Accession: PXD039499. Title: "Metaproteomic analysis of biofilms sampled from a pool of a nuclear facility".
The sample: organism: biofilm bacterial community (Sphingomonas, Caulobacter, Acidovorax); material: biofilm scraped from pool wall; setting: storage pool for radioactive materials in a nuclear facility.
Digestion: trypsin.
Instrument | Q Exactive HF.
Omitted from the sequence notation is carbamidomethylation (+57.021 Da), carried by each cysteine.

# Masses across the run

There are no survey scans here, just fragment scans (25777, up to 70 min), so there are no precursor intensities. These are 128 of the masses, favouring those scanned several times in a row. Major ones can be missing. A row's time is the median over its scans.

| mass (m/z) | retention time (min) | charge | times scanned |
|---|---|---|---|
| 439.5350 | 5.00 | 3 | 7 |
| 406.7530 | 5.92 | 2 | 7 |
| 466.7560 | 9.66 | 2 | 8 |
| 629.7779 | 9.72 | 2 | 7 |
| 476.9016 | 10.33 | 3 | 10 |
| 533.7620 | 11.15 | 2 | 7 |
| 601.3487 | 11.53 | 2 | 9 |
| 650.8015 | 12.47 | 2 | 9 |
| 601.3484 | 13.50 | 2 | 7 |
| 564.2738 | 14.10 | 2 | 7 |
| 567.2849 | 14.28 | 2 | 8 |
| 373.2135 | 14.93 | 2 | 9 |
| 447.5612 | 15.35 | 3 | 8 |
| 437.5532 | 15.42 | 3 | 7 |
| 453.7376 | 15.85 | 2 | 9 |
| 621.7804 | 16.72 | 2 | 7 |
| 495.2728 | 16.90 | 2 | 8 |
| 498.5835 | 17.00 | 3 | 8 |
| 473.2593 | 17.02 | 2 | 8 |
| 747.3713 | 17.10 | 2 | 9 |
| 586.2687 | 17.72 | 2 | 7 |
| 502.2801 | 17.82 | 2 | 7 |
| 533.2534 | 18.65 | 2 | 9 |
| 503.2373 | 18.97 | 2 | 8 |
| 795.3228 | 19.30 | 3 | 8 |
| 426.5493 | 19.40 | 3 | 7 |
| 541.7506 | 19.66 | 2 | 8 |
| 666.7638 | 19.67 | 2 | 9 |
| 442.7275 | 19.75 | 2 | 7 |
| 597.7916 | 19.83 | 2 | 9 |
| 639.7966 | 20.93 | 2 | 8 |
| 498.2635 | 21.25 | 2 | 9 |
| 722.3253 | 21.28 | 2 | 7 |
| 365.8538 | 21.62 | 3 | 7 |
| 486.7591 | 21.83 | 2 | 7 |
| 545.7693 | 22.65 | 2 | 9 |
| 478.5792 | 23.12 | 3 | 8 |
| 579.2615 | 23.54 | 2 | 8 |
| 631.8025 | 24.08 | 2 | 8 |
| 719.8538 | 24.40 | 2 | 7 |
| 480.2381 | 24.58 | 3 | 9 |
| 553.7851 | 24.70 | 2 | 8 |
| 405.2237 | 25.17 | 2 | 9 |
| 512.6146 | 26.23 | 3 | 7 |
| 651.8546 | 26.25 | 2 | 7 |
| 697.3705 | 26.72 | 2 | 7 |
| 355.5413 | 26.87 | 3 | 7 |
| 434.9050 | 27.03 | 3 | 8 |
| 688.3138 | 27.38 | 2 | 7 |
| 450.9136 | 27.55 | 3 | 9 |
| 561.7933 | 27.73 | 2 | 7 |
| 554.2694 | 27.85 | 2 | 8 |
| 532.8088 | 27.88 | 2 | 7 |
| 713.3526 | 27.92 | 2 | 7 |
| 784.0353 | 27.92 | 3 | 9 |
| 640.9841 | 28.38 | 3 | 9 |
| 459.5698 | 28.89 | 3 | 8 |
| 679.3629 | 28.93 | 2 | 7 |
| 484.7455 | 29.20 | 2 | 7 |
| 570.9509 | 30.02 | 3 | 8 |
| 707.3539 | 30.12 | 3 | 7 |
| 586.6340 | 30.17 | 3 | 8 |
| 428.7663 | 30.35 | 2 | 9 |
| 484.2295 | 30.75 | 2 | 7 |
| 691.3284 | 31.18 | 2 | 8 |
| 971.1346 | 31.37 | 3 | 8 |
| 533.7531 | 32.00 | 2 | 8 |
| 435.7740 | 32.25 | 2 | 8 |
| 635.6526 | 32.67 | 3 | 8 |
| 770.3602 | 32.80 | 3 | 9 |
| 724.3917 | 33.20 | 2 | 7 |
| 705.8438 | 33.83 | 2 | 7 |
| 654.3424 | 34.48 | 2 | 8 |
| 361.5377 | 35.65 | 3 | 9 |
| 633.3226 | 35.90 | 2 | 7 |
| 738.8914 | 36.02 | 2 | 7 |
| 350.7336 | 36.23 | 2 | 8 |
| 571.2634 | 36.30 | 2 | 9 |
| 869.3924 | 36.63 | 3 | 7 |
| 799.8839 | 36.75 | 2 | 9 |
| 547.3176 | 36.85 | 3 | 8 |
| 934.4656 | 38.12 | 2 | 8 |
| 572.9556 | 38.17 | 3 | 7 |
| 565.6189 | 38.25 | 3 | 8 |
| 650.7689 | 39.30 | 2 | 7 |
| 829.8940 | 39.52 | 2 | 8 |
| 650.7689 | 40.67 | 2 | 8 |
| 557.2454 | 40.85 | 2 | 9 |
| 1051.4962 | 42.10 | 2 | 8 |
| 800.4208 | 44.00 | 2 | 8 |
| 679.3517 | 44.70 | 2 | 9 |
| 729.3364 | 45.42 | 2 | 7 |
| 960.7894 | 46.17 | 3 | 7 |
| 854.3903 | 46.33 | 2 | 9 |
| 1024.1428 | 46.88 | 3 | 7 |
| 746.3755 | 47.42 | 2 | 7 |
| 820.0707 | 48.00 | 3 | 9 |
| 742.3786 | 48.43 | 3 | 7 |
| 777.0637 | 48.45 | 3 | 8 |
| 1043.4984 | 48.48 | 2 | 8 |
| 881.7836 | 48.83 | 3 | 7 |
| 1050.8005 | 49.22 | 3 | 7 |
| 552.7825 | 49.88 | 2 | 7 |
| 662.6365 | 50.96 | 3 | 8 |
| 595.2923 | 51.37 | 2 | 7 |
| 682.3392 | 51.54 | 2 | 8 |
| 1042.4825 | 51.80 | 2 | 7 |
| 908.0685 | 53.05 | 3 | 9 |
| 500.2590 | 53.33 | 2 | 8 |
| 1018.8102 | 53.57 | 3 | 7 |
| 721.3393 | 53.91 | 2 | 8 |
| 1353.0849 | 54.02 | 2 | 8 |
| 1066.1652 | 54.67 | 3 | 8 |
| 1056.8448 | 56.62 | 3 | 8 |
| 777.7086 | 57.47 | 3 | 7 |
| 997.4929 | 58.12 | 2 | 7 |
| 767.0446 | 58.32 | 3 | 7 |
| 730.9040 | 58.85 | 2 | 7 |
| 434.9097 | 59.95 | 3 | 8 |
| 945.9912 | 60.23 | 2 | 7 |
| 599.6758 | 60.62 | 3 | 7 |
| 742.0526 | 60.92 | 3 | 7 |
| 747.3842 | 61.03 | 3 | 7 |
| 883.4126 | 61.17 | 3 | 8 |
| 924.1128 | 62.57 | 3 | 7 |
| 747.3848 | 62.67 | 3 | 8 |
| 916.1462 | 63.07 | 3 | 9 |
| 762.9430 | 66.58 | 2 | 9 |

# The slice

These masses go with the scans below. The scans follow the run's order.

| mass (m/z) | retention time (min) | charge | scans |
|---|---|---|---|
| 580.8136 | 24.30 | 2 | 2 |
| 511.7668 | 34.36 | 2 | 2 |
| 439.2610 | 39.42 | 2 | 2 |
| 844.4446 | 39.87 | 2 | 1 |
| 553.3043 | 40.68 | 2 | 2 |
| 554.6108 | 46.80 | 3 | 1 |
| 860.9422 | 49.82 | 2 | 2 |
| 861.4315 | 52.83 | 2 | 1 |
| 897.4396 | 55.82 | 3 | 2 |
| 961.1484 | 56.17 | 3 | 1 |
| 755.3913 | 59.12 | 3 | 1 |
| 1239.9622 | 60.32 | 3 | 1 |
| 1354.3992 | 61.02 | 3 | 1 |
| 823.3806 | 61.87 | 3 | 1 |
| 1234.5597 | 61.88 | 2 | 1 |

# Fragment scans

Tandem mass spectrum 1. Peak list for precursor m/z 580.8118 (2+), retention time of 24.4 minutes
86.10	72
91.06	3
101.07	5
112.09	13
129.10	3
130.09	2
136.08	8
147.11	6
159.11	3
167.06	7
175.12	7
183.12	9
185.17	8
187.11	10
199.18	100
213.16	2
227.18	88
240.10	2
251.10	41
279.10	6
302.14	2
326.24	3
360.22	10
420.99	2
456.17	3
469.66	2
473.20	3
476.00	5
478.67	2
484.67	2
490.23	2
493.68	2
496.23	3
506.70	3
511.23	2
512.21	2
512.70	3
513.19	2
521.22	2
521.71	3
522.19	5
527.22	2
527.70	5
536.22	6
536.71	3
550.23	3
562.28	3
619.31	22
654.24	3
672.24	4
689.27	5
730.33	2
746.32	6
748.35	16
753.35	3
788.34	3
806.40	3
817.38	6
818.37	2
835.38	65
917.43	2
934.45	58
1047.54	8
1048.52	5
First choice: ILVSEGSDNVK (prob. 99%)
Fragment matches: y1 +K at 147.11 | y3 +NV at 360.22 | y5 +SD at 562.28 | y6 +G at 619.31 | y7 +E at 748.35 | y8 +S at 835.38 | y9 +V at 934.45 | y10 +L at 1047.54 | b2 +IL at 227.18 | b3 +V at 326.24 | y1-H2O at 129.10 | y1-NH3 at 130.09 | y7-H2O at 730.33 | y9-NH3 at 917.43 | a2 at 199.18 | int VS-CO at 159.11 | int LV-CO at 185.17 | int VS at 187.11 | int LV at 213.16 | L/I immonium at 86.10

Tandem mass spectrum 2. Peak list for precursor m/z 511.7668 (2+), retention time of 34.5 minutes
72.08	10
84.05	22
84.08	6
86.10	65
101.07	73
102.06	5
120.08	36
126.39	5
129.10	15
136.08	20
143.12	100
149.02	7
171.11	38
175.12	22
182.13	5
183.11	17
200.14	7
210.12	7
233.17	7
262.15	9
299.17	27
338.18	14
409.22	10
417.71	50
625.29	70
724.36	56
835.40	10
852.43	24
First choice: GLQVDTFSR (prob. 99%)
Fragment matches: y1 +R at 175.12 | y2 +S at 262.15 | y3 +F at 409.22 | y5 +DT at 625.29 | y6 +V at 724.36 | y7 +Q at 852.43 | b2 +GL at 171.11 | b3 +Q at 299.17 | y7-NH3 at 835.40 | y7-H2O^2 at 417.71 | a2 at 143.12 | V immonium at 72.08 | Q-NH3 immonium at 84.05 | L/I immonium at 86.10 | Q immonium at 101.07 | F immonium at 120.08

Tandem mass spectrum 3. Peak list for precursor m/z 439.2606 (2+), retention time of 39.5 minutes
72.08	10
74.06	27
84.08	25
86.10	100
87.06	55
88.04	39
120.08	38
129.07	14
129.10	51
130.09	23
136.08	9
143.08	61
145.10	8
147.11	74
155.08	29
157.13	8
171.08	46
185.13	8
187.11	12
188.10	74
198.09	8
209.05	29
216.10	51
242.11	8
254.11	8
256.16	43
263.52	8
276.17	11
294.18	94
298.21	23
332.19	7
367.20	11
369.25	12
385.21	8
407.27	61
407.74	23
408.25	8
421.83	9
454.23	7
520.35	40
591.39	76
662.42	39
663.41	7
First choice: NTAALLFK (prob. 99%)
Fragment matches: y1 +K at 147.11 | y2 +F at 294.18 | y3 +L at 407.27 | y4 +L at 520.35 | y5 +A at 591.39 | y6 +A at 662.42 | b2 +NT at 216.10 | y1-H2O at 129.10 | y1-NH3 at 130.09 | y2-H2O at 276.17 | b2-H2O at 198.09 | b5-NH3 at 454.23 | a1 at 87.06 | a2 at 188.10 | int AA at 143.08 | int AL-CO at 157.13 | int AL at 185.13 | int AAL at 256.16 | int ALL at 298.21 | int AALL at 369.25 | T immonium at 74.06 | K-NH3 immonium at 84.08 | L/I immonium at 86.10 | F immonium at 120.08

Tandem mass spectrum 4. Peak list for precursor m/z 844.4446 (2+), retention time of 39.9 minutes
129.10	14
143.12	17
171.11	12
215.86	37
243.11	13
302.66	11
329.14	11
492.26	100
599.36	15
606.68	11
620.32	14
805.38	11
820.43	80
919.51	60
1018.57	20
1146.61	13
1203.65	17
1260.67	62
First choice: AVEGAGGQVVSLQPYGR (prob. 99%)
Fragment matches: y4 at 492.26 | y5 +Q at 620.32 | y7 +SL at 820.43 | y8 +V at 919.51 | y9 +V at 1018.57 | y10 +Q at 1146.61 | y11 +G at 1203.65 | y12 +G at 1260.67 | b2 +AV at 171.11 | a2 at 143.12 | int GGQ at 243.11

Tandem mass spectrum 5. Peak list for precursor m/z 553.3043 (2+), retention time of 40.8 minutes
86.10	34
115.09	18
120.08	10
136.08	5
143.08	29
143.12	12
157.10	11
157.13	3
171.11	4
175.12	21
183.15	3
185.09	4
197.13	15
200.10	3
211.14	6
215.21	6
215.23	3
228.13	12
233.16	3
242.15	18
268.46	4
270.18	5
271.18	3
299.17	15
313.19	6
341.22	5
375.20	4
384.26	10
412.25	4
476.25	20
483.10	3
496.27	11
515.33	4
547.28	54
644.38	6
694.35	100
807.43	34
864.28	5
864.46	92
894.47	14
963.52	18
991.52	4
First choice: AAVGLFATAER (prob. 99%)
Fragment matches: y1 +R at 175.12 | y3 +AE at 375.20 | y4 +T at 476.25 | y5 +A at 547.28 | y6 +F at 694.35 | y7 +L at 807.43 | y8 +G at 864.46 | y9 +V at 963.52 | b2 +AA at 143.08 | b3 +V at 242.15 | b4 +G at 299.17 | b5 +L at 412.25 | a2 at 115.09 | a4 at 271.18 | a5 at 384.26 | int AV-CO at 143.12 | int VG at 157.10 | int AV at 171.11 | int AVG at 228.13 | int VGL at 270.18 | int AVGL at 341.22 | L/I immonium at 86.10 | F immonium at 120.08

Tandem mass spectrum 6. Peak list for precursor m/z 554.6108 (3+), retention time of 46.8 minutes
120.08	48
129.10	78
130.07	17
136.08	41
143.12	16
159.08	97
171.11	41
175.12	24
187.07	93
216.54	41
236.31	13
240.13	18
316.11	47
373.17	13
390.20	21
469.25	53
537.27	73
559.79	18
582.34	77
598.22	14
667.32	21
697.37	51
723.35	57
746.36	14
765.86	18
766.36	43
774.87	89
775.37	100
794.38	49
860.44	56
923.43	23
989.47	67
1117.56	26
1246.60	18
First choice: LGGTSEKEYDIFFR (prob. 99%)
Fragment matches: y1 +R at 175.12 | y3 +FF at 469.25 | y4 +I at 582.34 | y5 +D at 697.37 | y6 +Y at 860.44 | y7 +E at 989.47 | y8 +K at 1117.56 | y9 +E at 1246.60 | y10^2 +S at 667.32 | y12^2 +GT at 746.36 | y13^2 +G at 774.87 | b2 +LG at 171.11 | y13-H2O^2 at 765.86 | y13-NH3^2 at 766.36 | a2 at 143.12 | int GT at 159.08 | F immonium at 120.08 | Y immonium at 136.08 | y13^2+i at 775.37

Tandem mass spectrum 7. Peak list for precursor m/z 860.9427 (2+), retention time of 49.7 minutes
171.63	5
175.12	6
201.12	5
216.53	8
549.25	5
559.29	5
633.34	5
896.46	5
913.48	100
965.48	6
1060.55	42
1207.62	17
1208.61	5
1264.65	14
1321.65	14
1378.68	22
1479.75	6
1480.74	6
First choice: AAVTGGGFFPSGLNGNVR (prob. 99%)
Fragment matches: y1 +R at 175.12 | y5 at 559.29 | y9 at 913.48 | y10 +F at 1060.55 | y11 +F at 1207.62 | y12 +G at 1264.65 | y13 +G at 1321.65 | y14 +G at 1378.68 | y15 +T at 1479.75 | y9-NH3 at 896.46 | int VT at 201.12

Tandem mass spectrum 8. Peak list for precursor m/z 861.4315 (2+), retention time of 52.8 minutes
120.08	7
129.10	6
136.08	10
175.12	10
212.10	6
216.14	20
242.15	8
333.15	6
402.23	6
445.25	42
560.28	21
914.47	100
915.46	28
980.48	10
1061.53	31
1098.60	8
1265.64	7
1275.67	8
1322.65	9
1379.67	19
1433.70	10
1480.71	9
Relative to scan 7, this peptide measures about 0.98 Da heavier. The peaks in common include scan 7's y1. Shifted by that mass: that scan's y5 to 560.28, y9 to 914.47, y10 to 1061.53, y12 to 1265.64, y13 to 1322.65.
First choice: AAVTGGGFFPSGLN(+0.98)GNVR (prob. 98%)
Fragment matches: y1 +R at 175.12 | y4 +GNV at 445.25 | y5 +N(+0.98) at 560.28 | y9 at 914.47 | y10 +F at 1061.53 | y12 +GF at 1265.64 | y13 +G at 1322.65 | y14 +G at 1379.67 | y15 +T at 1480.71 | b3 +AAV at 242.15 | F immonium at 120.08

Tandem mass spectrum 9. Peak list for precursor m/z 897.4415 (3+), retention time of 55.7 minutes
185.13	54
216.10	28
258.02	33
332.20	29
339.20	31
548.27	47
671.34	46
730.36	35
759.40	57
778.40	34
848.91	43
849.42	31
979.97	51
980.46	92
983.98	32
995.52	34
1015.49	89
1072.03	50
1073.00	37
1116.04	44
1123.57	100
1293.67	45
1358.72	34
First choice: ALFTDLAFDAANM(+15.99)AVQVHGGHGYIR (prob. 90%)
Fragment matches: y7 at 759.40 | y9 +VH at 995.52 | y10 +Q at 1123.57 | y12 +AV at 1293.67 | y16^2 at 848.91 | y18^2 +FD at 979.97 | y19^2 +A at 1015.49 | y20^2 +L at 1072.03 | b2 +AL at 185.13 | b3 +F at 332.20 | b5 +TD at 548.27

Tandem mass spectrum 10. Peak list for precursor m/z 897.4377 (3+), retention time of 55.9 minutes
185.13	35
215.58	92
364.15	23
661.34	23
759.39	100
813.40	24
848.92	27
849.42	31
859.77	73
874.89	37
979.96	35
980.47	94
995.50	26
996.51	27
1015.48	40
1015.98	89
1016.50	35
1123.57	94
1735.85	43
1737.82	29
The same precursor as scan 9 and at about the same time. Recurring here: that scan's b2, y7, y10, y16^2, y18^2 and y19^2.
First choice: ALFTDLAFDAANM(+15.99)AVQVHGGHGYIR (prob. 90%)
Fragment matches: y7 at 759.39 | y9 +VH at 995.50 | y10 +Q at 1123.57 | y15^2 at 813.40 | y16^2 +A at 848.92 | y18^2 +FD at 979.96 | y19^2 +A at 1015.48 | b2 +AL at 185.13 | b6 at 661.34 | y16^2+i at 849.42 | y19^2+i at 1015.98

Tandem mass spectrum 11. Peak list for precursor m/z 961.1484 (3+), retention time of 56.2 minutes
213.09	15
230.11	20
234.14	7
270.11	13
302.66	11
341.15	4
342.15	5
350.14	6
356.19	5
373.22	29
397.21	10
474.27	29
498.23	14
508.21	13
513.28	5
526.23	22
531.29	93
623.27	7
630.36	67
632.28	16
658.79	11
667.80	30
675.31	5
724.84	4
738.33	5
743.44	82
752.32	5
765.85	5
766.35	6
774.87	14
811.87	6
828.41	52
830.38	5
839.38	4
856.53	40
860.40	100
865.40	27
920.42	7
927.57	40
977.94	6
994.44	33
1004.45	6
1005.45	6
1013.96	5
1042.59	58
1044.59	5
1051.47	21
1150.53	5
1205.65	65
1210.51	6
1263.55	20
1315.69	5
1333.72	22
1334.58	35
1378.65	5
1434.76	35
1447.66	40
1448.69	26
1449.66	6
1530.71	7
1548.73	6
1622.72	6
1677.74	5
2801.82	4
First choice: TDTAHPEIEGPDALTQYDAIIVGTPTR (prob. 99%)
Fragment matches: y3 +PTR at 373.22 | y4 +T at 474.27 | y5 +G at 531.29 | y6 +V at 630.36 | y7 +I at 743.44 | y8 +I at 856.53 | y9 +A at 927.57 | y10 +D at 1042.59 | y11 +Y at 1205.65 | y12 +Q at 1333.72 | y13 +T at 1434.76 | b5 at 526.23 | b6 +P at 623.27 | b7 +E at 752.32 | b8 +I at 865.40 | b9 +E at 994.44 | b10 +G at 1051.47 | b12 +PD at 1263.55 | b12^2 at 632.28 | b13 +A at 1334.58 | b13^2 at 667.80 | b14 +L at 1447.66 | b15 +T at 1548.73 | b15^2 at 774.87 | b17^2 +QY at 920.42 | b18^2 +D at 977.94 | y3-NH3 at 356.19 | y5-H2O at 513.28 | y12-H2O at 1315.69 | b5-H2O at 508.21 | b13-H2O^2 at 658.79 | b15-H2O at 1530.71 | b15-H2O^2 at 765.85 | b16-NH3^2 at 830.38 | b19-H2O^2 at 1004.45 | a5 at 498.23 | int PD at 213.09 | int TQ at 230.11 | int GPD at 270.11 | int GPDA at 341.15 | int YDA at 350.14 | int IEGP at 397.21 | b15-H2O^2+i at 766.35

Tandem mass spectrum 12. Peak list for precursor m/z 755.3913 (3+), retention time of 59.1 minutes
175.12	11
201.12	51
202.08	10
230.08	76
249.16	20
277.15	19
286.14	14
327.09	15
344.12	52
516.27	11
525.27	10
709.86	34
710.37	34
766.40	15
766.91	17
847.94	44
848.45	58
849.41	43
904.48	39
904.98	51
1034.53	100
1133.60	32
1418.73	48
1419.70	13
First choice: NDNIIYIGDLVGKTEAEMLR (prob. 99%)
Fragment matches: y1 +R at 175.12 | y7 at 849.41 | y9 +GK at 1034.53 | y10 +V at 1133.60 | y13 +GDL at 1418.73 | y13^2 at 709.86 | y14^2 +I at 766.40 | y15^2 +Y at 847.94 | y16^2 +I at 904.48 | b2 +ND at 230.08 | b3 +N at 344.12 | b3-NH3 at 327.09 | a2 at 202.08 | int IY-CO at 249.16 | int IY at 277.15 | int IGD at 286.14 | y13^2+i at 710.37 | y14^2+i at 766.91 | y16^2+i at 904.98

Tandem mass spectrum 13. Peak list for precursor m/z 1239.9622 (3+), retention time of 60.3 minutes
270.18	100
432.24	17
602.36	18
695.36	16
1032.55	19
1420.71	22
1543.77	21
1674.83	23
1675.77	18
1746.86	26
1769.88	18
First choice: GVLVYTDEPLVSIDLMHSPQSSTVDSLETAVIDGK as its M+2 isotope (prob. 60%)
Fragment matches: y4 at 432.24 | y10 at 1032.55 | y17 at 1746.86 | b3 +GVL at 270.18

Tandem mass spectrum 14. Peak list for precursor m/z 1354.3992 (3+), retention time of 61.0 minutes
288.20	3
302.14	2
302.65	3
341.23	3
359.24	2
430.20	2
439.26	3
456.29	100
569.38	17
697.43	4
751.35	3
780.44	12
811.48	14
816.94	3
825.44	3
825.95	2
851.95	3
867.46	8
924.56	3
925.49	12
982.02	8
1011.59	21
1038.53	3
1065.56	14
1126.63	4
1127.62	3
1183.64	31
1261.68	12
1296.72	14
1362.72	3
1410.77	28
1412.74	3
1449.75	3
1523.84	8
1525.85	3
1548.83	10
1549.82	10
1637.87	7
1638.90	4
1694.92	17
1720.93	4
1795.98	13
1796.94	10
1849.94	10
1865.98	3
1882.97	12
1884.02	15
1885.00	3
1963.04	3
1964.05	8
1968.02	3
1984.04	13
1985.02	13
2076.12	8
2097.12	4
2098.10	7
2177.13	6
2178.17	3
First choice: LARPNLDSPTPVTSVTAELLTSTGNLNLGDSLNQLPALR as its M+2 isotope (prob. 95%)
Fragment matches: y2 +LR at 288.20 | y3 +A at 359.24 | y4 +P at 456.29 | y5 +L at 569.38 | y6 +Q at 697.43 | y7 +N at 811.48 | y8 +L at 924.56 | y9 +S at 1011.59 | y10 +D at 1126.63 | y11 +G at 1183.64 | y12 +L at 1296.72 | y13 +N at 1410.77 | y14 +L at 1523.84 | y15 +N at 1637.87 | y16 +G at 1694.92 | y17 +T at 1795.98 | y18 +S at 1882.97 | y19 +T at 1984.04 | y20 +L at 2097.12 | b3 +LAR at 341.23 | b7 at 780.44 | b8 +S at 867.46 | b10 +PT at 1065.56 | b12 +PV at 1261.68 | b13 +T at 1362.72 | b14 +S at 1449.75 | b15 +V at 1548.83 | b16^2 +T at 825.44 | b17 +A at 1720.93 | b18 +E at 1849.94 | b18^2 at 925.49 | b19 +L at 1963.04 | b19^2 at 982.02 | b20 +L at 2076.12 | y4-NH3 at 439.26 | y18-NH3 at 1865.98 | b16-NH3^2 at 816.94 | b17-H2O^2 at 851.95 | int TAE at 302.14 | b15+i at 1549.82 | b19+i at 1964.05

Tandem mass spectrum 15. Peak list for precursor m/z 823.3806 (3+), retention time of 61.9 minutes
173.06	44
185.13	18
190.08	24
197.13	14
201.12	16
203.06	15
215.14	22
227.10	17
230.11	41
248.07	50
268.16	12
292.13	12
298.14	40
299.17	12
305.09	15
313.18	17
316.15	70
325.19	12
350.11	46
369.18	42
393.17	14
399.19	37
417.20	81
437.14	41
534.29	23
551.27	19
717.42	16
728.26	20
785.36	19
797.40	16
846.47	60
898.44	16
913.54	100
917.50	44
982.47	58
First choice: SDITPEAASILDNAITQYQSCGN (prob. 90%)
Fragment matches: y2 +GN at 190.08 | y3 +C at 350.11 | y4 +S at 437.14 | y6 +YQ at 728.26 | b2 +SD at 203.06 | b3 +I at 316.15 | b4 +T at 417.20 | b8 at 785.36 | y2-NH3 at 173.06 | b3-H2O at 298.14 | b4-H2O at 399.19 | int AAS at 230.11 | int NAI at 299.17 | int SCG at 305.09 | int PEAA at 369.18 | int TQY at 393.17

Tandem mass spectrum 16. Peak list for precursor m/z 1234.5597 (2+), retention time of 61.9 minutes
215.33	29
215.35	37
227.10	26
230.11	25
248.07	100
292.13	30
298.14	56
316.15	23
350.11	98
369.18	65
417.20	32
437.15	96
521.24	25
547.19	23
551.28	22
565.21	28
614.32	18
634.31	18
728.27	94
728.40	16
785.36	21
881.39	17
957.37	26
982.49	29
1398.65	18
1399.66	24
Same neutral mass as scan 15, in a different charge state and at about the same time. Shared peaks include scan 15's b3, b4, b8, y3, y4 and y6.
First choice: SDITPEAASILDNAITQYQSCGN (prob. 90%)
Fragment matches: y3 +CGN at 350.11 | y4 +S at 437.15 | y5 +Q at 565.21 | y6 +Y at 728.27 | y8 +TQ at 957.37 | b3 +SDI at 316.15 | b4 +T at 417.20 | b8 at 785.36 | b14 at 1398.65 | y5-H2O at 547.19 | b3-H2O at 298.14 | int PE at 227.10 | int TQ at 230.11 | int SC at 248.07 | int QY at 292.13 | int PEAA at 369.18 | int TQYQ at 521.24 | b14+i at 1399.66

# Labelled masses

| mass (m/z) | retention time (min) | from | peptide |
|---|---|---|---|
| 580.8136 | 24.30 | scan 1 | ILVSEGSDNVK |
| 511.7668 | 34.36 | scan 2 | GLQVDTFSR |
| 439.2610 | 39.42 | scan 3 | NTAALLFK |
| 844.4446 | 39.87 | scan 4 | AVEGAGGQVVSLQPYGR |
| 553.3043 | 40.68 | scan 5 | AAVGLFATAER |
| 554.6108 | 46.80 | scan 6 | LGGTSEKEYDIFFR |
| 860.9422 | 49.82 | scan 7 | AAVTGGGFFPSGLNGNVR |
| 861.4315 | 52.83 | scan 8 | AAVTGGGFFPSGLN(+0.98)GNVR |
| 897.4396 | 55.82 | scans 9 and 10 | ALFTDLAFDAANM(+15.99)AVQVHGGHGYIR |
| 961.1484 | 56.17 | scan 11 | TDTAHPEIEGPDALTQYDAIIVGTPTR |
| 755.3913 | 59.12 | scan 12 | NDNIIYIGDLVGKTEAEMLR |
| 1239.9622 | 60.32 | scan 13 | GVLVYTDEPLVSIDLMHSPQSSTVDSLETAVIDGK as its M+2 isotope (uncertain) |
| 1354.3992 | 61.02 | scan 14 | LARPNLDSPTPVTSVTAELLTSTGNLNLGDSLNQLPALR as its M+2 isotope |
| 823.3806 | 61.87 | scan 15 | SDITPEAASILDNAITQYQSCGN |
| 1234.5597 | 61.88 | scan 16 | SDITPEAASILDNAITQYQSCGN |